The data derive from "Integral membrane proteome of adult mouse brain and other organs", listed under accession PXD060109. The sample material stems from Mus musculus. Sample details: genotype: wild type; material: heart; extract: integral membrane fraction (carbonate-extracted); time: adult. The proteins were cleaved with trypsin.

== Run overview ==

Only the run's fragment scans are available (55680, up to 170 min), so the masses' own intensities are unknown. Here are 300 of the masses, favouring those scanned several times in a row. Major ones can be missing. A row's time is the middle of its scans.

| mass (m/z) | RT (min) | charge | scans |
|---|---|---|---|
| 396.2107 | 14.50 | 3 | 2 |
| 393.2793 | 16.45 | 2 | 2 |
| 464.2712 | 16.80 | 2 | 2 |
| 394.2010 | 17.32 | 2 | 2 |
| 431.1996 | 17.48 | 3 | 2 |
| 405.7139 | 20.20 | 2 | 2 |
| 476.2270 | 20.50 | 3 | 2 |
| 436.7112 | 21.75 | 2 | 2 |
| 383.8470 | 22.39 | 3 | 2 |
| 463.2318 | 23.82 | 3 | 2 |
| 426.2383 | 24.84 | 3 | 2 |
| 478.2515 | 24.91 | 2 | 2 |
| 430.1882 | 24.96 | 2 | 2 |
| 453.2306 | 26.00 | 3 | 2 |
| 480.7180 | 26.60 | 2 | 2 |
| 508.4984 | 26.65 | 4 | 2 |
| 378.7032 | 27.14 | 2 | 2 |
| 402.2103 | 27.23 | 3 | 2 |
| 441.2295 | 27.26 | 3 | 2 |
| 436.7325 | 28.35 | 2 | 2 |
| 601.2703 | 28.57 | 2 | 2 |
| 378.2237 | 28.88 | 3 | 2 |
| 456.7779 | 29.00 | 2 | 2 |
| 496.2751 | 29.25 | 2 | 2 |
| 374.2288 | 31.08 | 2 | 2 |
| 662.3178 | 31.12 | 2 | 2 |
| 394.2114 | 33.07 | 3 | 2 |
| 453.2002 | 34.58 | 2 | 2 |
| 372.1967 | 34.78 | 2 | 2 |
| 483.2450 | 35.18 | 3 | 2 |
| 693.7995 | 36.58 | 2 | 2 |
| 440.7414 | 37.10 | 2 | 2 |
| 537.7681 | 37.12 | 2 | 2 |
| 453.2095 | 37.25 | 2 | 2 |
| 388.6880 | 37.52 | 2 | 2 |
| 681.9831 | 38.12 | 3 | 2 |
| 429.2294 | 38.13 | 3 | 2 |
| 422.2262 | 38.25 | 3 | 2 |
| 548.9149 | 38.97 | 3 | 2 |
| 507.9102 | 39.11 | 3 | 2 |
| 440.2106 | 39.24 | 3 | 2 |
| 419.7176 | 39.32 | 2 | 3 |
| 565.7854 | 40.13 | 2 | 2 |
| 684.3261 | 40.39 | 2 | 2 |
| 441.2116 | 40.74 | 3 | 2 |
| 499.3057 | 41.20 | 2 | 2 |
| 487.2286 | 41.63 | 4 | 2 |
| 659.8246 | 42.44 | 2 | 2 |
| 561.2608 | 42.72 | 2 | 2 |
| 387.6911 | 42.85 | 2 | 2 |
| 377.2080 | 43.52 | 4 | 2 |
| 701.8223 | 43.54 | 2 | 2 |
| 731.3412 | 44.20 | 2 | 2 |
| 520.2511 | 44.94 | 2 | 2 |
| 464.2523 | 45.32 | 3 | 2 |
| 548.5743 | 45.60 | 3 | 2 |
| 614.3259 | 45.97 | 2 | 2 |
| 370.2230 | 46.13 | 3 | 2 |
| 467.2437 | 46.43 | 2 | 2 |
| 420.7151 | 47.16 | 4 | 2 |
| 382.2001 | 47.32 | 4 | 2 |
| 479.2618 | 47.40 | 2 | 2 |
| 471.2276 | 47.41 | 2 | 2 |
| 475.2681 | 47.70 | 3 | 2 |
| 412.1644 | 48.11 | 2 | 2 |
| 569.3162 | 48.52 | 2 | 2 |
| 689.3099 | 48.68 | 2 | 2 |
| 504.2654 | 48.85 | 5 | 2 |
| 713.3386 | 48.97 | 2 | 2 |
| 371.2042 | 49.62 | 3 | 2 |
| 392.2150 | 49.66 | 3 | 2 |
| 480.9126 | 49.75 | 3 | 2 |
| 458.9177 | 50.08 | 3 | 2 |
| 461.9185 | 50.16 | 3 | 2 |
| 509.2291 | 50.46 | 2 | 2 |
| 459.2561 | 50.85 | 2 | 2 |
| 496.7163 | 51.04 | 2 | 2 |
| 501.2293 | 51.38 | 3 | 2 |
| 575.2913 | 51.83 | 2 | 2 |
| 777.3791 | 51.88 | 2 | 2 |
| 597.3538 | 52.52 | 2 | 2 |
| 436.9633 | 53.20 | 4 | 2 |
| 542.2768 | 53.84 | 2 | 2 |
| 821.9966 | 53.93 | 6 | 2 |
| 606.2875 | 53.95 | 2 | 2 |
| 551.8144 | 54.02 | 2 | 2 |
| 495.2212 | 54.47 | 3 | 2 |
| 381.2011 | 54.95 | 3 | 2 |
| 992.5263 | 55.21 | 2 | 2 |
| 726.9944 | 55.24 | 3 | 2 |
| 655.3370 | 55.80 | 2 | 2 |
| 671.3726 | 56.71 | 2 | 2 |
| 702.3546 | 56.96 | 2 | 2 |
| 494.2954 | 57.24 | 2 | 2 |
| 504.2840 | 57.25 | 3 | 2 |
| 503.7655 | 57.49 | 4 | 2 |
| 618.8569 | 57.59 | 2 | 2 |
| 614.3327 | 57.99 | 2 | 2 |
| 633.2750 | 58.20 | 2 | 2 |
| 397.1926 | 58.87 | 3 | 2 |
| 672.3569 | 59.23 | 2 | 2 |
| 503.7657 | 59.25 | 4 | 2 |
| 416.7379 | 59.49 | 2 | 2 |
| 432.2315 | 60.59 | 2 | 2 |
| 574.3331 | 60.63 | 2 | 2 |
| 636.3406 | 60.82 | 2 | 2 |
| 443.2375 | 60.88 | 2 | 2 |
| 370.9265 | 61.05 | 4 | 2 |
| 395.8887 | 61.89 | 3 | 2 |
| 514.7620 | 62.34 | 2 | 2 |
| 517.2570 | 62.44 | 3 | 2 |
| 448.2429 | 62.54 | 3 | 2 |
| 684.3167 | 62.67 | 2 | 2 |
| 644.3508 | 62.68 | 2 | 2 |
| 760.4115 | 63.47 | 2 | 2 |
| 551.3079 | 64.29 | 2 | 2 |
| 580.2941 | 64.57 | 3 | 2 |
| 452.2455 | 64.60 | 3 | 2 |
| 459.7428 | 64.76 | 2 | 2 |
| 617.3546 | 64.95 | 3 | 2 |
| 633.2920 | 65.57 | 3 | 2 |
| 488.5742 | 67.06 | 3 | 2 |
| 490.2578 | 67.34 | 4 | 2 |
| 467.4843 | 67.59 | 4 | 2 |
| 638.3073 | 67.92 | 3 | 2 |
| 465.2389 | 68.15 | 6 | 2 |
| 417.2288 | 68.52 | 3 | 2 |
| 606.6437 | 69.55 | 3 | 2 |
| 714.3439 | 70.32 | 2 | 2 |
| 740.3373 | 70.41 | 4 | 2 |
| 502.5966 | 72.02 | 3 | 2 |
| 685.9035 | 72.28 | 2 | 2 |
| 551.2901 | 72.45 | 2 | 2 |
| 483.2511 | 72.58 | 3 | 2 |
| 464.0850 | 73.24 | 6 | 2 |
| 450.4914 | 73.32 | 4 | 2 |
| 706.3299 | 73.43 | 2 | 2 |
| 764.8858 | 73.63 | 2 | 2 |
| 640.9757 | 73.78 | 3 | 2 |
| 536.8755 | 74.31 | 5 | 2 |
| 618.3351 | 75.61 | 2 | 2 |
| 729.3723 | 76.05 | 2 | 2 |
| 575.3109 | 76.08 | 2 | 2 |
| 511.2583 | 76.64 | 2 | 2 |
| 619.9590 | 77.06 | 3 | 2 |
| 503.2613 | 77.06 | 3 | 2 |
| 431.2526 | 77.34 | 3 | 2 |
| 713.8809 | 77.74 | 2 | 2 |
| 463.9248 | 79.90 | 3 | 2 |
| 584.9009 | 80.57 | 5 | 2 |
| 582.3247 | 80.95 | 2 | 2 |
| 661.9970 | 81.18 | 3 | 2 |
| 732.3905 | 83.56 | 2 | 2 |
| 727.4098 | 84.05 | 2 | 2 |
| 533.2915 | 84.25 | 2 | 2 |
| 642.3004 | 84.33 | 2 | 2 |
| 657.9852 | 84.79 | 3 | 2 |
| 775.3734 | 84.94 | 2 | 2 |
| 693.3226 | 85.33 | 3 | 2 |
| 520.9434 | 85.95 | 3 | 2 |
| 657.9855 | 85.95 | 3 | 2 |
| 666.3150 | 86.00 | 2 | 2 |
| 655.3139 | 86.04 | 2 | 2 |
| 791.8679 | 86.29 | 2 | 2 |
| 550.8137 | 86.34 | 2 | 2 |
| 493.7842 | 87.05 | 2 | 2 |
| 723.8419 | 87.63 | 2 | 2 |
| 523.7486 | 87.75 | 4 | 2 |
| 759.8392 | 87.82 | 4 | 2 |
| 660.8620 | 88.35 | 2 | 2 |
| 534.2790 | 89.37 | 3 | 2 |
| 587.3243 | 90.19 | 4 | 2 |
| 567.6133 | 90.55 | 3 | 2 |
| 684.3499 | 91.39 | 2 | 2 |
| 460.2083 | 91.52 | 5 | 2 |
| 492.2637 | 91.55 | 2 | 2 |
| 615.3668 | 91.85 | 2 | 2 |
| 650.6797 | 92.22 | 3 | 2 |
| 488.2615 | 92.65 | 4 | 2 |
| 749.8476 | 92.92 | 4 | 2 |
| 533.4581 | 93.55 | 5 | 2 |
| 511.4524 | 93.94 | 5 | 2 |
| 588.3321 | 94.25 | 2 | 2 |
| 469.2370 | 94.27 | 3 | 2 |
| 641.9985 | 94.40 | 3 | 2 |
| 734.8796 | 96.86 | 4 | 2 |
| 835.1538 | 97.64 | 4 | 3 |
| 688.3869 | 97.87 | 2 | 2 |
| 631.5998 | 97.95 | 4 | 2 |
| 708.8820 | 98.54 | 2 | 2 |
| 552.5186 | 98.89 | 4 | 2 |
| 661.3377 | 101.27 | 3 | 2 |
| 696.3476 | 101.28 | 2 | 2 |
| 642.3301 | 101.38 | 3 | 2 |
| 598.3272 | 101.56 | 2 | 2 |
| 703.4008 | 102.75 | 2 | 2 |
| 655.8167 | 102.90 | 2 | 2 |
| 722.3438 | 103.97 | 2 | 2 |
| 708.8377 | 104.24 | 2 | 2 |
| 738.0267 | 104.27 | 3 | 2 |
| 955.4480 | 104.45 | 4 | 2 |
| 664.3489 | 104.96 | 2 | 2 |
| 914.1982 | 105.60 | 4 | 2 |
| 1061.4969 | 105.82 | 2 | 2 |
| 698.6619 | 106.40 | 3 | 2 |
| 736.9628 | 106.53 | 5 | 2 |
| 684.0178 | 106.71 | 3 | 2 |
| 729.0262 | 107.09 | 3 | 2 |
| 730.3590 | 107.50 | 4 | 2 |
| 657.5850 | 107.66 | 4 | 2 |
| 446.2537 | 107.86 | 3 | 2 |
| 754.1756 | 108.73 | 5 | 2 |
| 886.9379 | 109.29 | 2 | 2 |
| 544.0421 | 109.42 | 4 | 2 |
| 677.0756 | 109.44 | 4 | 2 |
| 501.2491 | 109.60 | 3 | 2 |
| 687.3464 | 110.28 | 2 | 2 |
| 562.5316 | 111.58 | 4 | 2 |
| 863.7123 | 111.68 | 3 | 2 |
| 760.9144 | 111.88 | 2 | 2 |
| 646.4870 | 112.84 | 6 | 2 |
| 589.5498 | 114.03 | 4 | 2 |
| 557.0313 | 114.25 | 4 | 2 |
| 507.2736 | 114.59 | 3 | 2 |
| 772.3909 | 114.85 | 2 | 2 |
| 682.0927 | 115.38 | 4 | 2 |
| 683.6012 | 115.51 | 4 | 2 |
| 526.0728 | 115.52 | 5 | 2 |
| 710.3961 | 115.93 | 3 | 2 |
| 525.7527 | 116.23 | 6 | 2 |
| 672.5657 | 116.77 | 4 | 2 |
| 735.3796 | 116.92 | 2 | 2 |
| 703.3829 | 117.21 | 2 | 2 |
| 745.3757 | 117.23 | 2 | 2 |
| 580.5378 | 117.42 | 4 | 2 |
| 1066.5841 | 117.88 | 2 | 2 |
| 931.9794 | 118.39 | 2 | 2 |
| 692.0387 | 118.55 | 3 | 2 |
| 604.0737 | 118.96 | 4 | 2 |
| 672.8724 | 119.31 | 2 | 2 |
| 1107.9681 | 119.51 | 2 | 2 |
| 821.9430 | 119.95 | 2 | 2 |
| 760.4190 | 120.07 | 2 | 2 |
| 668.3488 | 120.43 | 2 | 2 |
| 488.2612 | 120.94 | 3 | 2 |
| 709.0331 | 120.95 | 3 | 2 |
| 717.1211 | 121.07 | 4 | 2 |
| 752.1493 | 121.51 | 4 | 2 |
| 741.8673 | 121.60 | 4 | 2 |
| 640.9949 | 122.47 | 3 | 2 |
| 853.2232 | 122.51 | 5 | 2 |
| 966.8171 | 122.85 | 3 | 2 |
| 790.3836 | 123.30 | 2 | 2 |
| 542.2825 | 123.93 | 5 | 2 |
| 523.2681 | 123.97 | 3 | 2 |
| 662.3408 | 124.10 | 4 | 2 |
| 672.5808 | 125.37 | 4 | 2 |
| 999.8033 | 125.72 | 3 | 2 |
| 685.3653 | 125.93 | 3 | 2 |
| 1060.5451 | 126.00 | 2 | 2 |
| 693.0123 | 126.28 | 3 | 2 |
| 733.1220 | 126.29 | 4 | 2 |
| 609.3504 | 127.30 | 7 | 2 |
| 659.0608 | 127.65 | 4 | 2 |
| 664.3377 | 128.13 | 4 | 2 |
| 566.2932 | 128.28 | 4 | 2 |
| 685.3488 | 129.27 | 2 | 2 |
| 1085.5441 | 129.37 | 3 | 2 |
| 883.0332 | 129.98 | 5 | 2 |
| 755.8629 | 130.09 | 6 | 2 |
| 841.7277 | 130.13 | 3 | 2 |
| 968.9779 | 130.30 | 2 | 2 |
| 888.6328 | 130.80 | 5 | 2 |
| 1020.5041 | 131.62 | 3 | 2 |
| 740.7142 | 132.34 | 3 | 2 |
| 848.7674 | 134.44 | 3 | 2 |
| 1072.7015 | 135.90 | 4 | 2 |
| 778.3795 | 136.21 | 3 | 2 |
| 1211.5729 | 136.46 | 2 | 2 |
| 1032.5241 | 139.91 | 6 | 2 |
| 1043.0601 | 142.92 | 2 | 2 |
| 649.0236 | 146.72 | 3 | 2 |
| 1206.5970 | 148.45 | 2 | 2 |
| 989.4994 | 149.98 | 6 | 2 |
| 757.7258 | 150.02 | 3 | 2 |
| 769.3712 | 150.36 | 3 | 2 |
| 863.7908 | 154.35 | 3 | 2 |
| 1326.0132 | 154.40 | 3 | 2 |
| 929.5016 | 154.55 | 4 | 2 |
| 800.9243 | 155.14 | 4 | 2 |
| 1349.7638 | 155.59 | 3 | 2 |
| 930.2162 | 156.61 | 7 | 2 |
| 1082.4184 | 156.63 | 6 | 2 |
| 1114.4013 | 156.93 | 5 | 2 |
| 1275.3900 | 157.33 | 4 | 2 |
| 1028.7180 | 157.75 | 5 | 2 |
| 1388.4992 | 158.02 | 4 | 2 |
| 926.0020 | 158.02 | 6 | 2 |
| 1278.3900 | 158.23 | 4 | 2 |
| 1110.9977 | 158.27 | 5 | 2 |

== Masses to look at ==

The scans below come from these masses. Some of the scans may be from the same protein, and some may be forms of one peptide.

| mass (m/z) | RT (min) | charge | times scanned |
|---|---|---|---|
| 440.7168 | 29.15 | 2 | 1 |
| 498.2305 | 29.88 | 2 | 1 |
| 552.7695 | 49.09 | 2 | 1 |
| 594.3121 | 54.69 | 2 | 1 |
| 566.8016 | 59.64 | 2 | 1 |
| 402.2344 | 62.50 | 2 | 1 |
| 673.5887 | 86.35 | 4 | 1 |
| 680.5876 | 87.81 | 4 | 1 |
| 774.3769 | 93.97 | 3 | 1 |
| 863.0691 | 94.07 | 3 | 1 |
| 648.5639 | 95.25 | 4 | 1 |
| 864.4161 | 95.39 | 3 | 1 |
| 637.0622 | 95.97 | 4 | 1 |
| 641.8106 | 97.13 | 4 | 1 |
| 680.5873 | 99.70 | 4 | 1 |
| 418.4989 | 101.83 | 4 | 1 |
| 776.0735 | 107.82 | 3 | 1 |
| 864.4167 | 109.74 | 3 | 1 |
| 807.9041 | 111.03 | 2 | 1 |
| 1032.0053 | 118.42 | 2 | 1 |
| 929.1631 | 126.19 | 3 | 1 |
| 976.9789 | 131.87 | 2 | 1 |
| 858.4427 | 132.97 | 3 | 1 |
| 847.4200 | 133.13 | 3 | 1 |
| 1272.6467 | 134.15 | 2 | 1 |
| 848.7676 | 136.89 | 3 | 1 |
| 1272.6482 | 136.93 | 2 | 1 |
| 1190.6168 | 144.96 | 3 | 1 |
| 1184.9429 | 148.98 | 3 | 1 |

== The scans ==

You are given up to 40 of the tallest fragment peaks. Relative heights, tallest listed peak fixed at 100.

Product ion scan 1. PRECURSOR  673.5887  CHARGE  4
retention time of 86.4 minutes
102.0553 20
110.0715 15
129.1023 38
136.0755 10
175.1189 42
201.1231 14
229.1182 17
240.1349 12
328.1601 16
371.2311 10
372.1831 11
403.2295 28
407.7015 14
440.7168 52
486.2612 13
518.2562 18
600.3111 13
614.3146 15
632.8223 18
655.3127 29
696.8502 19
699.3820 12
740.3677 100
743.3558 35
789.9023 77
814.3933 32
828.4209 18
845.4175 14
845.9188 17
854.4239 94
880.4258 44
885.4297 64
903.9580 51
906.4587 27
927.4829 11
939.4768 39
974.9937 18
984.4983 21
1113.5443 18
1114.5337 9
Matched peaks:
- immonium E, 102.0553
- immonium H, 110.0715
- y1, 175.1189
- internal ID-CO, 201.1231
- internal ID, 229.1182
- b2-H2O, 240.1349
- y5^2, 328.1601
- b3, 371.2311
- b6^2, 372.1831
- y3, 403.2295
- b7^2, 407.7015
- y7^2, 440.7168
- y4, 518.2562
- b5, 614.3146
- y10^2, 632.8223
- y5, 655.3127
- y11^2, 696.8502
- y12^2, 740.3677
- b6, 743.3558
- y13^2, 789.9023
- b7, 814.3933
- y14-H2O^2, 845.4175
- y14-H2O^2+i, 845.9188
- y14^2, 854.4239
- y7, 880.4258
- b8, 885.4297
- y15^2, 903.9580
- b16^2, 906.4587
- y16^2, 939.4768
- y17^2, 974.9937
- b9, 984.4983
- b10, 1113.5443
Candidate peptides: {"KEIDQEAAVEVSQLRDPQHDLDR": 0.99}

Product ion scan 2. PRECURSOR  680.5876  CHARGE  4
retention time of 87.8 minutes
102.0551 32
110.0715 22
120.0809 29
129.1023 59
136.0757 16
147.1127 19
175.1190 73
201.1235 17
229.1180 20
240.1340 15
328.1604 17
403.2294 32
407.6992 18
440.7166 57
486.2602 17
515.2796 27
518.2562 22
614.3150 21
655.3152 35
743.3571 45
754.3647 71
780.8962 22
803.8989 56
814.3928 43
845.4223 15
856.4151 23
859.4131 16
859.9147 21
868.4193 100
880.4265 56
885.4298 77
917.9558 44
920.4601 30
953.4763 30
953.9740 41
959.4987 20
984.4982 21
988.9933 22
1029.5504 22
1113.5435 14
Against scan 1, this peptide measures about 28.00 Da heavier. Shared peaks include scan 1's b10, y1, y3, y4, y5, y5^2, y7 and y7^2. Shifted by that mass, divided by the ion's charge: that scan's b16^2 to 920.4601, y12^2 to 754.3647, y13^2 to 803.8989, y14^2 to 868.4193, y15^2 to 917.9558.
Matched peaks:
- immonium E, 102.0551
- immonium H, 110.0715
- y1, 175.1190
- internal ID-CO, 201.1235
- internal ID, 229.1180
- b2-H2O, 240.1340
- y5^2, 328.1604
- y3, 403.2294
- b7^2, 407.6992
- y7^2, 440.7166
- b4, 486.2602
- y4, 518.2562
- b5, 614.3150
- y5, 655.3152
- b6, 743.3571
- y12^2, 754.3647
- y13^2, 803.8989
- b7, 814.3928
- y14-H2O^2, 859.4131
- y14-NH3^2, 859.9147
- y14^2, 868.4193
- y7, 880.4265
- b8, 885.4298
- y15^2, 917.9558
- b16^2, 920.4601
- y16^2, 953.4763
- y16^2+i, 953.9740
- b9, 984.4982
- y17^2, 988.9933
- b10, 1113.5435
Candidate peptides: {"KEIDQEAAVEVS[+27.9949]QLRDPQHDLDR": 0.85, "anything else": 0.15}

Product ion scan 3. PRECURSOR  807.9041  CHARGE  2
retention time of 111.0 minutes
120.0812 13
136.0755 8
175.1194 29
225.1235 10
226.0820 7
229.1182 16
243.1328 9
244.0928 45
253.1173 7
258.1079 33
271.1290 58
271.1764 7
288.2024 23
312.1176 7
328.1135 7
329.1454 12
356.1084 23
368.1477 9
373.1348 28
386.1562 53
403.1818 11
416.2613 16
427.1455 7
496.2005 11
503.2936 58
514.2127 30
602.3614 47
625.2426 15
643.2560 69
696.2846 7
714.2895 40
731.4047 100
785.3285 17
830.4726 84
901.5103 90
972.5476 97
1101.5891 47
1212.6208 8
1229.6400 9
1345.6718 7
Matched peaks:
- y1, 175.1194
- internal ID, 229.1182
- a2, 243.1328
- internal DQ, 244.0928
- b2-H2O, 253.1173
- internal QE, 258.1079
- b2, 271.1290
- y2-NH3, 271.1764
- y2, 288.2024
- internal QEA, 329.1454
- b3-H2O, 368.1477
- internal DQE, 373.1348
- b3, 386.1562
- y3, 416.2613
- b4-H2O, 496.2005
- y4, 503.2936
- b4, 514.2127
- y5, 602.3614
- b5-H2O, 625.2426
- b5, 643.2560
- b6-H2O, 696.2846
- b6, 714.2895
- y6, 731.4047
- b7, 785.3285
- y7, 830.4726
- y8, 901.5103
- y9, 972.5476
- y10, 1101.5891
- y11-NH3, 1212.6208
- y11, 1229.6400
Candidate peptides: {"[+27.9949]-EIDQEAAVEVSQLR": 0.90}

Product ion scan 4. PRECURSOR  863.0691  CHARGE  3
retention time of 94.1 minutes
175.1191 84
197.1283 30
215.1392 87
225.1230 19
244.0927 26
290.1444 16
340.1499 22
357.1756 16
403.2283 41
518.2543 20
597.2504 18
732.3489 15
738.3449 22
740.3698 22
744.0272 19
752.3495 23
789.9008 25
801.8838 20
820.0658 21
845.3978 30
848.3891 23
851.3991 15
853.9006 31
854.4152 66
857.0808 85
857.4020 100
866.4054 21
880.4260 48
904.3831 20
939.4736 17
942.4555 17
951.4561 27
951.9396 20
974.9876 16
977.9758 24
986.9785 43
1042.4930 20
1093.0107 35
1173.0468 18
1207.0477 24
Against scan 1, this peptide measures about 104.14 Da lighter. Recurring here: scan 1's y1, y3, y4 and y7.
Matched peaks:
- y1, 175.1191
- a2, 215.1392
- b2-H2O, 225.1230
- internal DQ, 244.0927
- y2, 290.1444
- b3-H2O, 340.1499
- internal IDQ, 357.1756
- y3, 403.2283
- y4, 518.2543
- b5-H2O, 597.2504
- y12^2, 752.3495
- y13^2, 801.8838
- b15-H2O^2, 845.3978
- p-H2O^3, 857.0808
- p-NH3^3, 857.4020
- y14^2, 866.4054
- y7, 880.4260
- y16-H2O^2, 942.4555
- y16^2, 951.4561
- y17-H2O^2, 977.9758
- y17^2, 986.9785
- y18-H2O^2, 1042.4930
- b19^2, 1093.0107
- y20^2, 1173.0468
- b21^2, 1207.0477
Candidate peptides: {"EIDQEAAVEVSQLRDPQHDLDR with an aluminium ion in place of three protons (+23.958 Da); the site is not settled": 0.90}

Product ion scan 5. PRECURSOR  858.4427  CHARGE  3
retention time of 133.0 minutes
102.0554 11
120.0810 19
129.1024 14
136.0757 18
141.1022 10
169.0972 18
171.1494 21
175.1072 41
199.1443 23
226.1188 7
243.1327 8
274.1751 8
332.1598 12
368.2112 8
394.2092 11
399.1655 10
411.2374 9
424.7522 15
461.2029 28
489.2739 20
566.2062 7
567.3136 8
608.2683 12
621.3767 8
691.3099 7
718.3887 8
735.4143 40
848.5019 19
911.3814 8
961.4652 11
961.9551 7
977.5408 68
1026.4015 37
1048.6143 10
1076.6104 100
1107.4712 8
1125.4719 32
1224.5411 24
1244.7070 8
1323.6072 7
Matched peaks:
- immonium E, 102.0554
- immonium F, 120.0810
- immonium Y, 136.0757
- internal PA-CO, 141.1022
- internal PA, 169.0972
- internal VV-CO, 171.1494
- y2, 175.1072
- internal VV, 199.1443
- b2-NH3, 226.1188
- internal LE, 243.1327
- y3, 274.1751
- internal PAY, 332.1598
- b7^2, 368.2112
- b4-NH3, 394.2092
- b4, 411.2374
- b8^2, 424.7522
- internal PAYE, 461.2029
- b9^2, 489.2739
- internal PLNLE, 567.3136
- internal PAYEF, 608.2683
- b6, 621.3767
- b7-NH3, 718.3887
- b7, 735.4143
- b8, 848.5019
- b9, 977.5408
- a10, 1048.6143
- b10, 1076.6104
- b12, 1244.7070
Candidate peptides: {"[+57.0215]-KGPAPLNLEVPAYEFTSDDVVVVG": 0.30, "K[+57.0215]GPAPLNLEVPAYEFTSDDVVVVG": 0.05, "anything else": 0.65}
Same sequence; the site is what is uncertain.

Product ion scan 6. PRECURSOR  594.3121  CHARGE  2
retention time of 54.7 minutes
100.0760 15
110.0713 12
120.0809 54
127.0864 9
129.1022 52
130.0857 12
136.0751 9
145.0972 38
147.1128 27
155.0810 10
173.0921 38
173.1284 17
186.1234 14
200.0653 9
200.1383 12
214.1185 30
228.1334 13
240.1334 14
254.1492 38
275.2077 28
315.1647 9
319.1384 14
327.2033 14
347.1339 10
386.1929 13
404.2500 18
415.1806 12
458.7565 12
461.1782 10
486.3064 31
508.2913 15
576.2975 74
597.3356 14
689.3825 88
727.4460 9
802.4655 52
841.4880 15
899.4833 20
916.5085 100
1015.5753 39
Matched peaks:
- immonium F, 120.0809
- y1-H2O, 129.1022
- y1-NH3, 130.0857
- y1, 147.1128
- b2, 200.0653
- y2, 275.2077
- a3, 319.1384
- b3, 347.1339
- b4, 461.1782
- y4, 486.3064
- y5-NH3, 597.3356
- y6, 727.4460
- y7, 841.4880
Candidate peptides: {"[+27.9949]-GNFNIQPNKK": 0.85, "anything else": 0.15}

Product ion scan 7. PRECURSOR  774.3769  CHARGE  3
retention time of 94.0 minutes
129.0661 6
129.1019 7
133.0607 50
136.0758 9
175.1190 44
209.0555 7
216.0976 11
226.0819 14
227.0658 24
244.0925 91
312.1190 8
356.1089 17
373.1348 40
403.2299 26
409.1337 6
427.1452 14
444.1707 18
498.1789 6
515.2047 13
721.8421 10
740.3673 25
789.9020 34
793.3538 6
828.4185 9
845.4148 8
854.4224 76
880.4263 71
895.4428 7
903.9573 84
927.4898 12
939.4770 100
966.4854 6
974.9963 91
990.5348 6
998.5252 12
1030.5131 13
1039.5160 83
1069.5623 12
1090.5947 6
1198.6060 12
Against scan 1, this peptide measures about 370.22 Da lighter. The peaks in common include scan 1's y3, y7, y12^2, y13^2, y14^2, y15^2, y16^2 and y17^2. Shifted by that mass: scan 1's b5 to 244.0925 (b2 here), b6 to 373.1348 (b3 here), b7 to 444.1707 (b4 here), b8 to 515.2047 (b5 here).
Matched peaks:
- y1, 175.1190
- a2, 216.0976
- b2-H2O, 226.0819
- b2-NH3, 227.0658
- b2, 244.0925
- b3-NH3, 356.1089
- b3, 373.1348
- y3, 403.2299
- b4-NH3, 427.1452
- b4, 444.1707
- b5-NH3, 498.1789
- b5, 515.2047
- y12^2, 740.3673
- y13^2, 789.9020
- y14-H2O^2, 845.4148
- y14^2, 854.4224
- y7, 880.4263
- y15-NH3^2, 895.4428
- y15^2, 903.9573
- y16^2, 939.4770
- y17-NH3^2, 966.4854
- y17^2, 974.9963
- y18-H2O^2, 1030.5131
- y18^2, 1039.5160
Candidate peptides: {"DQEAAVEVSQLRDPQHDLDR": 0.99}

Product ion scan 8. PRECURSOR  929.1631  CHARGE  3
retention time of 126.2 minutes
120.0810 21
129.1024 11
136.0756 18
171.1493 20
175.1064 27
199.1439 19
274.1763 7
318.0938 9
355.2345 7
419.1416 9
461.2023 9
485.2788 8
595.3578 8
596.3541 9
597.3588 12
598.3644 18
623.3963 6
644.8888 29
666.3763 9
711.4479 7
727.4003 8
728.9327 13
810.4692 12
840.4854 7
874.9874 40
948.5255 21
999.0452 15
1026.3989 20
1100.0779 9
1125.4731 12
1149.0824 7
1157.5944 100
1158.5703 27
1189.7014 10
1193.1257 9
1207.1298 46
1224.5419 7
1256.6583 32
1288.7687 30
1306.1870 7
Matched peaks:
- immonium F, 120.0810
- immonium Y, 136.0756
- internal VV-CO, 171.1493
- y2, 175.1064
- internal VV, 199.1439
- y3, 274.1763
- internal SDD, 318.0938
- y4-H2O, 355.2345
- internal TSDD, 419.1416
- internal PAYE, 461.2023
- b11^2, 595.3578
- b6, 623.3963
- b12^2, 644.8888
- b14^2, 728.9327
- b15^2, 810.4692
- b16^2, 874.9874
- b17^2, 948.5255
- b18^2, 999.0452
- b20^2, 1100.0779
- b21-NH3^2, 1149.0824
- b21^2, 1157.5944
- b11, 1189.7014
- b22^2, 1207.1298
- b23^2, 1256.6583
- b12, 1288.7687
- b24^2, 1306.1870
Candidate peptides: {"IRKGPAPLNLEVPAYEFTSDDVVVVG": 0.99}

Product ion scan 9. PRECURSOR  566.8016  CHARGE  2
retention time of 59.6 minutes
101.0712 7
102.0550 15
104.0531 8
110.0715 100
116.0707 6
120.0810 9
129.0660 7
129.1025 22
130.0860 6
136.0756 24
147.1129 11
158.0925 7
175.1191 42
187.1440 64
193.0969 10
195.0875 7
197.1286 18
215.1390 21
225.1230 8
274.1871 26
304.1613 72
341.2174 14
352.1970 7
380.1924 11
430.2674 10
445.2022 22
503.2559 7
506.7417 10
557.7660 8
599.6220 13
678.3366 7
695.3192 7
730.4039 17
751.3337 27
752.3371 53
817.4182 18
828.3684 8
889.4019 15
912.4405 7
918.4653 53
Matched peaks:
- y1-NH3, 158.0925
- y1, 175.1191
- a2, 187.1440
- b2-H2O, 197.1286
- b2, 215.1390
- y2, 274.1871
- y4, 503.2559
- y7, 817.4182
- y8, 918.4653
Candidate peptides: {"TLTSNLNDVR": 0.99}

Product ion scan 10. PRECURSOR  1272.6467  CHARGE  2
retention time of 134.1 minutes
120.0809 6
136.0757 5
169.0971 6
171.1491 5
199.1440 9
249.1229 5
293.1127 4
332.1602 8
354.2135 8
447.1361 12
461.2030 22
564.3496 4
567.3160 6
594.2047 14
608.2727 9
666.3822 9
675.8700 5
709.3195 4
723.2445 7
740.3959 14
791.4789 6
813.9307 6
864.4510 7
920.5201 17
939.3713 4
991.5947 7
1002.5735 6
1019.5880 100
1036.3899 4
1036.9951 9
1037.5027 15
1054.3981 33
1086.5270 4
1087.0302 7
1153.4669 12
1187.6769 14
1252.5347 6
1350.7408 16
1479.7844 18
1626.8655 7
Matched peaks:
- immonium F, 120.0809
- immonium Y, 136.0757
- b2-NH3, 169.0971
- internal VV-CO, 171.1491
- internal VV, 199.1440
- internal FT, 249.1229
- internal YE, 293.1127
- internal PAY, 332.1602
- b4, 354.2135
- internal TS[+27.9949]DD, 447.1361
- internal PAYE, 461.2030
- b6, 564.3496
- internal PLNLE, 567.3160
- internal PAYEF, 608.2727
- internal PLNLEV, 666.3822
- b13^2, 675.8700
- internal PAYEFT, 709.3195
- b14^2, 740.3959
- b8, 791.4789
- b15^2, 813.9307
- b16^2, 864.4510
- b9, 920.5201
- a10, 991.5947
- b10, 1019.5880
- b19^2, 1036.9951
- b19^2+i, 1037.5027
- b20^2, 1086.5270
- b20^2+i, 1087.0302
- b12, 1187.6769
- b13, 1350.7408
- b14, 1479.7844
- b15, 1626.8655
Candidate peptides: {"KGPAPLNLEVPAYEFTS[+27.9949]DDVVVVG": 0.80, "KGPAPLNLEVPAYEFT[+27.9949]SDDVVVVG": 0.05, "anything else": 0.15}
Same sequence; the site is what is uncertain.

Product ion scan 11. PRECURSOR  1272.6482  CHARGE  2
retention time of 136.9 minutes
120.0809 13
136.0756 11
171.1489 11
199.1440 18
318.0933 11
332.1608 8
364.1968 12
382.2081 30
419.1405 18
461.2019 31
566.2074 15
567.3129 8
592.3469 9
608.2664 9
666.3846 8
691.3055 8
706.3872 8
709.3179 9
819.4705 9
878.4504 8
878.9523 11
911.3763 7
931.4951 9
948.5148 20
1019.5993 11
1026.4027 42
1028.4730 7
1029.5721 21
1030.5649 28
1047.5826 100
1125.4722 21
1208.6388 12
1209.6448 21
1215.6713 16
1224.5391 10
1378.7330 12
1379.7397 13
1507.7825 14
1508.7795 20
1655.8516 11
Matched peaks:
- immonium F, 120.0809
- immonium Y, 136.0756
- internal VV-CO, 171.1489
- internal VV, 199.1440
- internal SDD, 318.0933
- internal PAY, 332.1608
- b4-H2O, 364.1968
- b4, 382.2081
- internal TSDD, 419.1405
- internal PAYE, 461.2019
- internal PLNLE, 567.3129
- b6, 592.3469
- internal PAYEF, 608.2664
- internal PLNLEV, 666.3846
- b7, 706.3872
- internal PAYEFT, 709.3179
- b8, 819.4705
- b16^2, 878.4504
- b16^2+i, 878.9523
- b9-NH3, 931.4951
- b9, 948.5148
- b19-NH3^2, 1028.4730
- b10-H2O, 1029.5721
- b10-NH3, 1030.5649
- b10, 1047.5826
- b12, 1215.6713
- b13, 1378.7330
- b13+i, 1379.7397
- b14, 1507.7825
- b14+i, 1508.7795
Candidate peptides: {"[+27.9949]-KGPAPLNLEVPAYEFTSDDVVVVG": 0.40, "anything else": 0.60}

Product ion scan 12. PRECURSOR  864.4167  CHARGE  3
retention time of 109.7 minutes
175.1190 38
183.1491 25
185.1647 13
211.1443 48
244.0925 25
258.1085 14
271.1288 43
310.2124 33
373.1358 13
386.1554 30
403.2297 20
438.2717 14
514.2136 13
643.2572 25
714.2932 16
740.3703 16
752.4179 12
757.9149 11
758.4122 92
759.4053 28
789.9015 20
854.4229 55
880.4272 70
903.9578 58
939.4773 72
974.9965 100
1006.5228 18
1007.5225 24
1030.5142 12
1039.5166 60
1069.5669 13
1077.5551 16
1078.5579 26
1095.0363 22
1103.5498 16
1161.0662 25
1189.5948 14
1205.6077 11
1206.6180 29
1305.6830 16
Relative to scan 2, the neutral mass is about 128.09 Da lighter. The peaks in common include scan 2's y1, y3 and y7.
Matched peaks:
- y1, 175.1190
- internal DQ, 244.0925
- internal QE, 258.1085
- b2, 271.1288
- internal DQE, 373.1358
- b3, 386.1554
- y3, 403.2297
- b4, 514.2136
- b5, 643.2572
- b6, 714.2932
- y12^2, 740.3703
- y13^2, 789.9015
- y14^2, 854.4229
- y7, 880.4272
- y15^2, 903.9578
- y16^2, 939.4773
- y17^2, 974.9965
- y18-H2O^2, 1030.5142
- y18^2, 1039.5166
- y19-NH3^2, 1095.0363
- y19^2, 1103.5498
- y20^2, 1161.0662
Candidate peptides: {"[+27.9949]-EIDQEAAVEVSQLRDPQHDLDR": 0.90}

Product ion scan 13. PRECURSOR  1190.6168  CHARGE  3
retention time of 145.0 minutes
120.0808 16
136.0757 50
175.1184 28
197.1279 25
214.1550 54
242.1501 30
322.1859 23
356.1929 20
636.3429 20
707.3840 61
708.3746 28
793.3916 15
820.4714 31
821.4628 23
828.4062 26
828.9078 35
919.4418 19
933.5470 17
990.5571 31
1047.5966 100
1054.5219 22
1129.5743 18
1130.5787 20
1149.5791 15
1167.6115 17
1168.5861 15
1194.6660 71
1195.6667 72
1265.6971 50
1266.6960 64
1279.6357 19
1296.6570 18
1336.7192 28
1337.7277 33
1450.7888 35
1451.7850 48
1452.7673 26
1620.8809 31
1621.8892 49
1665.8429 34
Matched peaks:
- immonium F, 120.0808
- immonium Y, 136.0757
- y1, 175.1184
- a2, 214.1550
- b2, 242.1501
- y2, 322.1859
- internal GLNA, 356.1929
- y5, 636.3429
- y6, 707.3840
- b14-NH3^2, 793.3916
- y7, 820.4714
- b15-H2O^2, 828.4062
- b15-NH3^2, 828.9078
- y8, 933.5470
- y9, 990.5571
- y10, 1047.5966
- y22-NH3^2, 1129.5743
- b10-NH3, 1149.5791
- y11, 1194.6660
- y11+i, 1195.6667
- y12, 1265.6971
- y12+i, 1266.6960
- y13, 1336.7192
- y13+i, 1337.7277
- y14, 1450.7888
- y14+i, 1451.7850
- y16, 1620.8809
- y16+i, 1621.8892
Candidate peptides: {"QLPESDRNLLEYGSAYIGLNAAFGGLIANSLFR": 0.90}

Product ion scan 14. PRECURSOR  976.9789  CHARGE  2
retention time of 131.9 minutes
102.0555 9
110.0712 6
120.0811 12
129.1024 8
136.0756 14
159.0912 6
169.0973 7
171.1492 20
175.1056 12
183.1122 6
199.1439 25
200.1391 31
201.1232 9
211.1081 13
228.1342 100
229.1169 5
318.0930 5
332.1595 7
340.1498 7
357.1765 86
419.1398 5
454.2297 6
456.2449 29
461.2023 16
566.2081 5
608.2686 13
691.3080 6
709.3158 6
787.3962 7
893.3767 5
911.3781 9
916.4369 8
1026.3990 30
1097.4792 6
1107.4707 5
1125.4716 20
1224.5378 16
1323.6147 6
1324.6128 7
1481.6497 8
Against scan 8, the neutral mass is about 832.52 Da lighter. The peaks in common include scan 8's y2. Shifted by that mass: that scan's b11 to 357.1765 (b3 here), b12 to 456.2449 (b4 here).
Matched peaks:
- immonium E, 102.0555
- immonium F, 120.0811
- immonium Y, 136.0756
- internal PA, 169.0973
- internal VV-CO, 171.1492
- y2, 175.1056
- internal VV, 199.1439
- a2, 200.1391
- internal EV-CO, 201.1232
- b2-NH3, 211.1081
- b2, 228.1342
- internal EV, 229.1169
- internal SDD, 318.0930
- internal PAY, 332.1595
- b3-NH3, 340.1498
- b3, 357.1765
- internal TSDD, 419.1398
- b4, 456.2449
- internal PAYE, 461.2023
- internal PAYEF, 608.2686
- internal PAYEFT, 709.3158
- b7, 787.3962
- b8, 916.4369
- b13, 1481.6497
Candidate peptides: {"NLEVPAYEFTSDDVVVVG": 0.90}

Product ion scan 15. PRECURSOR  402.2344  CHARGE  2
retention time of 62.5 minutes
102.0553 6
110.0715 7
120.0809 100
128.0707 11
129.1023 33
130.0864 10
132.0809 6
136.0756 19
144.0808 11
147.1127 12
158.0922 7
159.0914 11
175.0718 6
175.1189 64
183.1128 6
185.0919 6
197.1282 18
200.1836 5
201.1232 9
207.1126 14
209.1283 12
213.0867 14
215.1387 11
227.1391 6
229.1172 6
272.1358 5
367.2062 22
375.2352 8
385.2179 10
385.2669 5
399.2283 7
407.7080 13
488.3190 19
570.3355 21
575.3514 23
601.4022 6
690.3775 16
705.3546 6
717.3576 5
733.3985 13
Matched peaks:
- y1-NH3, 158.0922
- y1, 175.1189
- a2, 201.1232
- b2, 229.1172
- y3, 375.2352
- y4, 488.3190
- y5, 575.3514
- y6, 690.3775
Candidate peptides: {"LDSISLR": 0.98}

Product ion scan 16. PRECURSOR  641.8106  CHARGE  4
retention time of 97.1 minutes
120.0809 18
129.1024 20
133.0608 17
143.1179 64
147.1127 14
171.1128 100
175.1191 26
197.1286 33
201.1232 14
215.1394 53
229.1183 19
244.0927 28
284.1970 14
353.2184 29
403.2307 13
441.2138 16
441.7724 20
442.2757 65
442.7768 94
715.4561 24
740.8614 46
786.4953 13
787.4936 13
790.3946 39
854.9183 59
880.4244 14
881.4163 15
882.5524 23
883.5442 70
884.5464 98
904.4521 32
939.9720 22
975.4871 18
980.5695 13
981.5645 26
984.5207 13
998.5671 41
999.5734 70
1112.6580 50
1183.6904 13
Relative to scan 4, the neutral mass is about 22.97 Da lighter. Recurring here: scan 4's y1 and y3. Moved by the same mass, divided by the ion's charge: scan 4's y12^2 to 740.8614, y13^2 to 790.3946, y14^2 to 854.9183, y16^2 to 939.9720, y17^2 to 975.4871.
Matched peaks:
- y1, 175.1191
- a2, 215.1394
- y3, 403.2307
- y7^2, 441.2138
- y12^2, 740.8614
- y13^2, 790.3946
- y14^2, 854.9183
- y7, 881.4163
- y15^2, 904.4521
- y16^2, 939.9720
- y17^2, 975.4871
Candidate peptides: {"EIDQEAAVEVSQLRDPQ[+0.9840]HDLDR": 0.75, "EIDQEAAVEVSQ[+0.9840]LRDPQHDLDR": 0.05, "anything else": 0.20}
Same sequence; the site is what is uncertain.

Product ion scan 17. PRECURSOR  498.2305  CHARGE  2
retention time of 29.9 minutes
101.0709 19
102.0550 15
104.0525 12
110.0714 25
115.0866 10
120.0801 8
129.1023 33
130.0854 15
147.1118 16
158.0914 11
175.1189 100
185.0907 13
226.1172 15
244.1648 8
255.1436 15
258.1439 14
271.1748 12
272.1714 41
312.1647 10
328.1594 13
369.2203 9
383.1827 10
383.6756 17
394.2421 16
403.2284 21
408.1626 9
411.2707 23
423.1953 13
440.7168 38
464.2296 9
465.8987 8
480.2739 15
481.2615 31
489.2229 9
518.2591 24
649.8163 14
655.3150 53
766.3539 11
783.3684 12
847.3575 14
Relative to scan 1, this peptide measures about 1695.88 Da lighter. Recurring here: scan 1's y1, y3, y4, y5, y5^2 and y7^2.
Matched peaks:
- immonium Q, 101.0709
- immonium H, 110.0714
- y1-NH3, 158.0914
- y1, 175.1189
- a2, 185.0907
- internal PQ, 226.1172
- y5^2, 328.1594
- y6-H2O^2, 383.1827
- y6-NH3^2, 383.6756
- y3, 403.2284
- y7^2, 440.7168
- p-H2O^2, 489.2229
- y4, 518.2591
- y5, 655.3150
- y6-NH3, 766.3539
- y6, 783.3684
Candidate peptides: {"DPQHDLDR": 0.99}

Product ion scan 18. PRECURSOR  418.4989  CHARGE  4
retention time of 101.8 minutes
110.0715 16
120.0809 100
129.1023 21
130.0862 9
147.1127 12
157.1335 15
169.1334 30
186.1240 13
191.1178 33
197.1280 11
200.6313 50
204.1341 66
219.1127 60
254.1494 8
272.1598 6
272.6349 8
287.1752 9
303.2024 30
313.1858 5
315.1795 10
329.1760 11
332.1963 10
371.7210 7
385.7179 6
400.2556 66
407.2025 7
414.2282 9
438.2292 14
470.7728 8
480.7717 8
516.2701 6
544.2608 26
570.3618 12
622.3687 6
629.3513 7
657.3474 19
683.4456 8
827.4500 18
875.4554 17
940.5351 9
Matched peaks:
- immonium H, 110.0715
- immonium F, 120.0809
- y1-H2O, 129.1023
- y1-NH3, 130.0862
- y1, 147.1127
- internal PV-CO, 169.1334
- y2-H2O, 186.1240
- a2, 191.1178
- internal PV, 197.1280
- y4^2, 200.6313
- y2, 204.1341
- b2, 219.1127
- internal PVG, 254.1494
- y3, 303.2024
- b3, 332.1963
- y4, 400.2556
- internal PTAH, 407.2025
- b8^2, 438.2292
- internal PTAHH, 544.2608
- y6, 570.3618
- internal PTAHHI, 657.3474
- y7, 683.4456
- b8, 875.4554
Candidate peptides: {"FALPTAHHILGLPVGK": 0.99}

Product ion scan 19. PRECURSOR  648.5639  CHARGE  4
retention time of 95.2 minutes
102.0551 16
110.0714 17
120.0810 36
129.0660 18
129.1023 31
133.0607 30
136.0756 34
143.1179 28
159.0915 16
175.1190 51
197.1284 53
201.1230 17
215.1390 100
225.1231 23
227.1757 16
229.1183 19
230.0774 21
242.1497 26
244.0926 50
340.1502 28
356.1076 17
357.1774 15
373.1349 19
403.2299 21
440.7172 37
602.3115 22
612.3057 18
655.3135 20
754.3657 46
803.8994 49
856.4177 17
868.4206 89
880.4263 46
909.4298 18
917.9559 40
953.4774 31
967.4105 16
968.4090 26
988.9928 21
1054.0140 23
Matched peaks:
- a1, 102.0551
- immonium H, 110.0714
- y1, 175.1190
- internal ID-CO, 201.1230
- a2, 215.1390
- b2-H2O, 225.1231
- internal ID, 229.1183
- internal QL, 242.1497
- internal DQ, 244.0926
- b3-H2O, 340.1502
- internal IDQ, 357.1774
- internal DQE, 373.1349
- y3, 403.2299
- y7^2, 440.7172
- y15^3, 612.3057
- y5, 655.3135
- y12^2, 754.3657
- y13^2, 803.8994
- y14^2, 868.4206
- y7, 880.4263
- y15^2, 917.9559
- y16^2, 953.4774
- y17^2, 988.9928
Candidate peptides: {"EIDQEAAVEVS[+27.9949]QLRDPQHDLDR": 0.35, "anything else": 0.65}

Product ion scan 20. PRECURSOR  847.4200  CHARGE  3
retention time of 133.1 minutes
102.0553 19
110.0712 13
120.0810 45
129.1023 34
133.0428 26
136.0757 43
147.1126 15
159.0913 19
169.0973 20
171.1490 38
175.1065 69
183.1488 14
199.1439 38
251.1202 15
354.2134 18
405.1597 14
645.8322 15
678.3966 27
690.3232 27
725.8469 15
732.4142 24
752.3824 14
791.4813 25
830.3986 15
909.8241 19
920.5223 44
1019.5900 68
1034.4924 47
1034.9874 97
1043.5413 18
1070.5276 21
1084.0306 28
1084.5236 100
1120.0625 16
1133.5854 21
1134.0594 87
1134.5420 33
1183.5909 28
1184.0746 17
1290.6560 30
Matched peaks:
- immonium E, 102.0553
- immonium F, 120.0810
- immonium Y, 136.0757
- b2-NH3, 169.0973
- internal VV-CO, 171.1490
- y2, 175.1065
- internal VV, 199.1439
- b4, 354.2134
- b7, 678.3966
- b14^2, 752.3824
- b8, 791.4813
- b9, 920.5223
- b10, 1019.5900
- b19^2, 1034.9874
- b20^2, 1084.5236
- b21^2, 1134.0594
- b22^2, 1183.5909
Candidate peptides: {"KGPAPLNLEVPAYEFTSDDVVVVG plus an aluminium ion in place of three protons (+23.958 Da), site not determined": 0.40, "anything else": 0.60}

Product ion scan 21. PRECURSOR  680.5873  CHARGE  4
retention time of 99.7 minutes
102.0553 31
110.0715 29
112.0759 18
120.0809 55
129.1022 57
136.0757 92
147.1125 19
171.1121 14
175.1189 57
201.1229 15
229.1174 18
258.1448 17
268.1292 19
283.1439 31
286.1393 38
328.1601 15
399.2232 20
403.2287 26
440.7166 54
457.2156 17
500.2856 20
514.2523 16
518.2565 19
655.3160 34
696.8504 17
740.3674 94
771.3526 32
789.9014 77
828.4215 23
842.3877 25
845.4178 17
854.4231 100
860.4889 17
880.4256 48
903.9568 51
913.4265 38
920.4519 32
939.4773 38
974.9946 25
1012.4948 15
Matched peaks:
- immonium E, 102.0553
- immonium H, 110.0715
- a1, 129.1022
- internal AV, 171.1121
- y1, 175.1189
- internal ID-CO, 201.1229
- internal ID, 229.1174
- a2, 258.1448
- b2-H2O, 268.1292
- b2, 286.1393
- y5^2, 328.1601
- b3, 399.2232
- y3, 403.2287
- y7^2, 440.7166
- b8^2, 457.2156
- b4, 514.2523
- y4, 518.2565
- y5, 655.3160
- y11^2, 696.8504
- y12^2, 740.3674
- b6, 771.3526
- y13^2, 789.9014
- b7, 842.3877
- y14-H2O^2, 845.4178
- y14^2, 854.4231
- y7, 880.4256
- y15^2, 903.9568
- b8, 913.4265
- b16^2, 920.4519
- y16^2, 939.4773
- y17^2, 974.9946
- b9, 1012.4948
Candidate peptides: {"[+27.9949]-KEIDQEAAVEVSQLRDPQHDLDR": 0.30, "anything else": 0.70}

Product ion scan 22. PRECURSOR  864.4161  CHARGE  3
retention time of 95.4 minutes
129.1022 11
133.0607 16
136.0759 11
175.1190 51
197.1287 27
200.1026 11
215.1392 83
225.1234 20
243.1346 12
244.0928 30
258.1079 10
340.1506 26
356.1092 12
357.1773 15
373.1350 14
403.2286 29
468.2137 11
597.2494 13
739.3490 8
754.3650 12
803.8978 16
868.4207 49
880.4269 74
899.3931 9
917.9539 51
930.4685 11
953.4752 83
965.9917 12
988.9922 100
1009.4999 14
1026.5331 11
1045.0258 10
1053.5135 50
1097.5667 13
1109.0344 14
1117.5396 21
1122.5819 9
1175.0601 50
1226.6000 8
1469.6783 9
The same precursor as scan 12, but 14 min earlier. A modification may sit on another residue here, which would move the fragments between the two sites. Recurring here: scan 12's y1, y3 and y7.
Matched peaks:
- y1, 175.1190
- a2, 215.1392
- b2-H2O, 225.1234
- b2, 243.1346
- internal DQ, 244.0928
- internal QE, 258.1079
- b3-H2O, 340.1506
- internal IDQ, 357.1773
- internal DQE, 373.1350
- y3, 403.2286
- b4-H2O, 468.2137
- b5-H2O, 597.2494
- y12^2, 754.3650
- y13^2, 803.8978
- y14^2, 868.4207
- y7, 880.4269
- y15^2, 917.9539
- y16^2, 953.4752
- y17^2, 988.9922
- y18^2, 1053.5135
- y19-NH3^2, 1109.0344
- y19^2, 1117.5396
- y20^2, 1175.0601
Candidate peptides: {"EIDQEAAVEVS[+27.9949]QLRDPQHDLDR": 0.85, "anything else": 0.15}

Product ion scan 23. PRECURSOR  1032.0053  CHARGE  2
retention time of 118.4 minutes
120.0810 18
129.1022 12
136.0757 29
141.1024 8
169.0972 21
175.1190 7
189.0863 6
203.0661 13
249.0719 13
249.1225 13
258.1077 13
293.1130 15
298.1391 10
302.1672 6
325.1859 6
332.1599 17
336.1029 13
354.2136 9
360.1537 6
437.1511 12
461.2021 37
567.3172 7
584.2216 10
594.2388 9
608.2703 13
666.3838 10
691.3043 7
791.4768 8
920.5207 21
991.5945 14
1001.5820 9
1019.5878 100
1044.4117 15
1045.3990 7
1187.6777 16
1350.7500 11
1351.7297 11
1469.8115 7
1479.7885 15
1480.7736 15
Matched peaks:
- immonium F, 120.0810
- immonium Y, 136.0757
- b2-NH3, 169.0972
- internal TS, 189.0863
- internal SD, 203.0661
- y2, 249.0719
- internal FT, 249.1225
- internal YE, 293.1130
- internal PLN, 325.1859
- internal PAY, 332.1599
- y3, 336.1029
- b4, 354.2136
- y4, 437.1511
- internal PAYE, 461.2021
- internal PLNLE, 567.3172
- y5, 584.2216
- internal PAYEF, 608.2703
- internal PLNLEV, 666.3838
- b8, 791.4768
- b9, 920.5207
- a10, 991.5945
- b10-H2O, 1001.5820
- b10, 1019.5878
- y9, 1044.4117
- b12, 1187.6777
- b13, 1350.7500
- b14, 1479.7885
Candidate peptides: {"KGPAPLNLEVPAYEFTSDD": 0.99}

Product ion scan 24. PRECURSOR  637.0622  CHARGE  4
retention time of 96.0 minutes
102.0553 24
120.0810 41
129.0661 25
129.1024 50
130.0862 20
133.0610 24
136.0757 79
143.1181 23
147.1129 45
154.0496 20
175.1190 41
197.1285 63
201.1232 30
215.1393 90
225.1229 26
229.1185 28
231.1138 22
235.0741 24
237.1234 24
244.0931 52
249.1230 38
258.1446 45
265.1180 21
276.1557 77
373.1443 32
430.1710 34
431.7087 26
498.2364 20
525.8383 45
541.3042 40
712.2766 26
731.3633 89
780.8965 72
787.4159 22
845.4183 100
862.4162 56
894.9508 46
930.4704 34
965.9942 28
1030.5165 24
Matched peaks:
- a1, 102.0553
- y1, 175.1190
- internal ID-CO, 201.1232
- a2, 215.1393
- b2-H2O, 225.1229
- internal ID, 229.1185
- internal DQ, 244.0931
- y7^2, 431.7087
- y12^2, 731.3633
- y13^2, 780.8965
- y14^2, 845.4183
- y7, 862.4162
- y15^2, 894.9508
- y16^2, 930.4704
- y17^2, 965.9942
- y18^2, 1030.5165
Candidate peptides: {"EIDQEAAVEVSQLRDPQHD[-18.0106]LDR": 0.20, "EIDQEAAVEVSQLRDPQHDLD[-18.0106]R": 0.20, "anything else": 0.60}
Same sequence; the site is what is uncertain.

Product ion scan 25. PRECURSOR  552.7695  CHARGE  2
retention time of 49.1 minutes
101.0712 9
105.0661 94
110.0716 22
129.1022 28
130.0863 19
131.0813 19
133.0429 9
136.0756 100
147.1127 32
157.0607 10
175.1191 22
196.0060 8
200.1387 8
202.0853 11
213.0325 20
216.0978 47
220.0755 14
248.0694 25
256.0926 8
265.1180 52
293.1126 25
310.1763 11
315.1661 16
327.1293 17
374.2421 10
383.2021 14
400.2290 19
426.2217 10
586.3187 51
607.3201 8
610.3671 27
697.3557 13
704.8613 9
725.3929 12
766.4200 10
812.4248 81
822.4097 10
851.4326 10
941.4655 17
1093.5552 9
Matched peaks:
- immonium Q, 101.0712
- immonium Y, 136.0756
- y1, 175.1191
- a2, 265.1180
- b2, 293.1126
- y3-NH3, 383.2021
- y3, 400.2290
- y5, 610.3671
- y6, 725.3929
- y7, 812.4248
- y8, 941.4655
Candidate peptides: {"YESS[+27.9949]PLPQR": 0.90}

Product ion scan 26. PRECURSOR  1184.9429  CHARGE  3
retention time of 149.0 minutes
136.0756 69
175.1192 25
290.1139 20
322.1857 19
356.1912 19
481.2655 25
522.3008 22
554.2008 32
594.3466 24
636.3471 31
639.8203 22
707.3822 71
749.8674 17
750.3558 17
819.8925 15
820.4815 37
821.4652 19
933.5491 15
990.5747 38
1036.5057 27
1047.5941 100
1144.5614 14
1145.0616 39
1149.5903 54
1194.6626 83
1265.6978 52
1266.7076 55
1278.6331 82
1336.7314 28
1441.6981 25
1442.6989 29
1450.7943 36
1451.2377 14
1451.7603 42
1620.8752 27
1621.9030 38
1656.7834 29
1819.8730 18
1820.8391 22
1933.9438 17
Relative to scan 13, this peptide measures about 17.02 Da lighter. Recurring here: scan 13's y8, y9, y10, y11, y12, y13, y14 and y16.
Matched peaks:
- immonium Y, 136.0756
- y1, 175.1192
- y2, 322.1857
- internal GLNA, 356.1912
- y4, 522.3008
- y5, 636.3471
- b11^2, 639.8203
- y6, 707.3822
- b13^2, 749.8674
- b15-H2O^2, 819.8925
- y8, 933.5491
- y9, 990.5747
- b9, 1036.5057
- y10, 1047.5941
- b21^2, 1144.5614
- b10, 1149.5903
- y11, 1194.6626
- y12, 1265.6978
- y12+i, 1266.7076
- b11, 1278.6331
- y13, 1336.7314
- b12, 1441.6981
- b12+i, 1442.6989
- y14, 1450.7943
- y16, 1620.8752
- b15, 1656.7834
Candidate peptides: {"[-17.0265]-QLPESDRNLLEYGSAYIGLNAAFGGLIANSLFR": 0.99}

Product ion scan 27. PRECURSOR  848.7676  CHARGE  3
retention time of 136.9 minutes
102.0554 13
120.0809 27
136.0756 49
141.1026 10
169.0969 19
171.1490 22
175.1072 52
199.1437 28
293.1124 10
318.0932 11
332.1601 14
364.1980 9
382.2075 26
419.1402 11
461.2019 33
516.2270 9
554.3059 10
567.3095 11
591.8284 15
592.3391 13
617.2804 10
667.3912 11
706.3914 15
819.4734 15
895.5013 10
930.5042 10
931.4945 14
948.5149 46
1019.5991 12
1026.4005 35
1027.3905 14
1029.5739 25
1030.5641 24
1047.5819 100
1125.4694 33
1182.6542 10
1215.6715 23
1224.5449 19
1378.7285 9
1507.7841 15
Matched peaks:
- immonium E, 102.0554
- immonium F, 120.0809
- immonium Y, 136.0756
- internal PA-CO, 141.1026
- internal PA, 169.0969
- internal VV-CO, 171.1490
- y2, 175.1072
- internal VV, 199.1437
- internal YE, 293.1124
- internal SDD, 318.0932
- internal PAY, 332.1601
- b4-H2O, 364.1980
- b4, 382.2075
- internal TSDD, 419.1402
- internal PAYE, 461.2019
- internal PLNLE, 567.3095
- b6, 592.3391
- b7, 706.3914
- b8, 819.4734
- b9-H2O, 930.5042
- b9-NH3, 931.4945
- b9, 948.5149
- b10-H2O, 1029.5739
- b10-NH3, 1030.5641
- b10, 1047.5819
- b12, 1215.6715
- b13, 1378.7285
- b14, 1507.7841
Candidate peptides: {"[+27.9949]-KGPAPLNLEVPAYEFTSDDVVVVG": 0.35, "anything else": 0.65}

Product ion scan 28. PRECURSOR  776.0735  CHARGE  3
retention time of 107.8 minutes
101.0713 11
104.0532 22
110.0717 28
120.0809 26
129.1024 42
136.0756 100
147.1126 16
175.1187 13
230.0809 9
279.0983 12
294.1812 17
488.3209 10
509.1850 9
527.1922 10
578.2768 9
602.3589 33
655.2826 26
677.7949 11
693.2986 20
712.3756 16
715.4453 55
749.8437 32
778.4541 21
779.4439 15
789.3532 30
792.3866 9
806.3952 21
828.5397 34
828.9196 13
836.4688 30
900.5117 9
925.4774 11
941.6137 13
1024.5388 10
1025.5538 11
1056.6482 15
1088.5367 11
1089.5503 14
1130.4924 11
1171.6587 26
Matched peaks:
- immonium M, 104.0532
- immonium H, 110.0717
- y1, 175.1187
- y4, 488.3209
- b4-H2O, 509.1850
- b4, 527.1922
- b10^2, 578.2768
- y5, 602.3589
- b5, 655.2826
- b12^2, 693.2986
- y6, 715.4453
- b13^2, 749.8437
- b14^2, 806.3952
- y7, 828.5397
- y15^2, 836.4688
- y16^2, 900.5117
- y8, 941.6137
- b18-NH3^2, 1024.5388
- y9, 1056.6482
- y10, 1171.6587
Candidate peptides: {"[+42.0106]-MESHKPSTSKDDLILNIISR": 0.99}

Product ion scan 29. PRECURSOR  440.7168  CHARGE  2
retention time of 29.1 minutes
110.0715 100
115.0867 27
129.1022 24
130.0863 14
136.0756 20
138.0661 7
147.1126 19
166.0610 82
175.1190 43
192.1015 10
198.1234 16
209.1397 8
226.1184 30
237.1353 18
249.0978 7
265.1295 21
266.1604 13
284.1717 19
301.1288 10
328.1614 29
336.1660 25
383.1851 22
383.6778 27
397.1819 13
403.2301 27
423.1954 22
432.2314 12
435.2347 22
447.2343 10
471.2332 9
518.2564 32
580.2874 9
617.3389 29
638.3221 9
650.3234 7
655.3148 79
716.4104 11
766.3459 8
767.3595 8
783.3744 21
Compared with scan 17, this peptide measures about 115.03 Da lighter. Shared peaks include scan 17's y1, y3, y4, y5, y5^2 and y6.
Matched peaks:
- immonium H, 110.0715
- y1, 175.1190
- a2, 198.1234
- b2, 226.1184
- y5^2, 328.1614
- y6-H2O^2, 383.1851
- y6-NH3^2, 383.6778
- y3, 403.2301
- y4, 518.2564
- y5, 655.3148
- y6-NH3, 766.3459
- y6, 783.3744
Candidate peptides: {"PQHDLDR": 0.99}

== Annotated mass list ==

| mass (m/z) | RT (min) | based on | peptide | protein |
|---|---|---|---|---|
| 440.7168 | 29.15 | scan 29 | PQHDLDR | Uqcrfs1 |
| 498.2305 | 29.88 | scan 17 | DPQHDLDR | Uqcrfs1 |
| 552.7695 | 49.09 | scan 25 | YESS[+27.9949]PLPQR | Tmem126a |
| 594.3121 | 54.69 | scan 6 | [+27.9949]-GNFNIQPNKK | Cyb5r1 |
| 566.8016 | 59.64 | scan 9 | TLTSNLNDVR | Colec12 |
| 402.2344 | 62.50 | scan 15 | LDSISLR | Colec12 |
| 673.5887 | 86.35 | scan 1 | KEIDQEAAVEVSQLRDPQHDLDR | Uqcrfs1 |
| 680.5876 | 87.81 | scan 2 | KEIDQEAAVEVS[+27.9949]QLRDPQHDLDR | Uqcrfs1 |
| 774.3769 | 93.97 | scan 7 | DQEAAVEVSQLRDPQHDLDR | Uqcrfs1 |
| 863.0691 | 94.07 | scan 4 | EIDQEAAVEVSQLRDPQHDLDR with an aluminium ion in place of three protons (+23.958 Da); the site is not settled | Uqcrfs1 |
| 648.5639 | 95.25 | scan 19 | EIDQEAAVEVS[+27.9949]QLRDPQHDLDR (only a guess) | Uqcrfs1, if the peptide is right |
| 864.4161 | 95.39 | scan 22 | EIDQEAAVEVS[+27.9949]QLRDPQHDLDR | Uqcrfs1 |
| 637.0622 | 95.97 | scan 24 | EIDQEAAVEVSQLRDPQHD[-18.0106]LDR (only a guess) | Uqcrfs1, if the peptide is right |
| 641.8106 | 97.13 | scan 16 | EIDQEAAVEVSQLRDPQ[+0.9840]HDLDR (site uncertain) | Uqcrfs1 |
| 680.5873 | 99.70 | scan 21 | [+27.9949]-KEIDQEAAVEVSQLRDPQHDLDR (only a guess) | Uqcrfs1, if the peptide is right |
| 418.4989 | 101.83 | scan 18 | FALPTAHHILGLPVGK | Cyb5r1 |
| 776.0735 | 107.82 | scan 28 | [+42.0106]-MESHKPSTSKDDLILNIISR | Tmem126a |
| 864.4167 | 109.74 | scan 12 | [+27.9949]-EIDQEAAVEVSQLRDPQHDLDR | Uqcrfs1 |
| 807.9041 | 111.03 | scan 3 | [+27.9949]-EIDQEAAVEVSQLR | Uqcrfs1 |
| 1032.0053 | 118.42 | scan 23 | KGPAPLNLEVPAYEFTSDD | Uqcrfs1 |
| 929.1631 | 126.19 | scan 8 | IRKGPAPLNLEVPAYEFTSDDVVVVG | Uqcrfs1 |
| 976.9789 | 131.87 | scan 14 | NLEVPAYEFTSDDVVVVG | Uqcrfs1 |
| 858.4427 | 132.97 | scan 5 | [+57.0215]-KGPAPLNLEVPAYEFTSDDVVVVG (only a guess) | Uqcrfs1, if the peptide is right |
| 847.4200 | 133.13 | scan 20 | KGPAPLNLEVPAYEFTSDDVVVVG + an aluminium ion in place of three protons (+23.958 Da) (site open) (only a guess) | Uqcrfs1, if the peptide is right |
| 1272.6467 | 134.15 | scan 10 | KGPAPLNLEVPAYEFTS[+27.9949]DDVVVVG (site uncertain) | Uqcrfs1 |
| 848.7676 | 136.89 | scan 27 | [+27.9949]-KGPAPLNLEVPAYEFTSDDVVVVG (only a guess) | Uqcrfs1, if the peptide is right |
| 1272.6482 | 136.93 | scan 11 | [+27.9949]-KGPAPLNLEVPAYEFTSDDVVVVG (only a guess) | Uqcrfs1, if the peptide is right |
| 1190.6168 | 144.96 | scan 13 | QLPESDRNLLEYGSAYIGLNAAFGGLIANSLFR | Tmem126a |
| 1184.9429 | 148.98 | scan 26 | [-17.0265]-QLPESDRNLLEYGSAYIGLNAAFGGLIANSLFR | Tmem126a |

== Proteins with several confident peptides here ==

- Scans 1, 2, 3, 4, 7, 8, 10, 12, 14, 16, 17, 22, 23 and 29: 10 peptides of Cytochrome b-c1 complex subunit Rieske, mitochondrial (Uqcrfs1, Q9CR68). These scans cover residues 182-204 and 249-274 of its 274 residues. Scans 5, 11, 19, 20, 21, 24 and 27 may belong here too.
- Scans 6 and 18: 2 peptides of NADH-cytochrome b5 reductase 1 (Cyb5r1, Q9DB73). These scans cover residues 66-81 and 159-168 of its 305 residues.
- Scans 9 and 15: 2 peptides of Collectin-12 (Colec12, Q8K4Q8). These scans cover residues 359-368 and 394-400 of its 742 residues.
- Scans 13, 25, 26 and 28: 3 peptides of Transmembrane protein 126A (Tmem126a, Q9D8Y1). These scans cover residues 1-20, 24-56 and 134-142 of its 196 residues.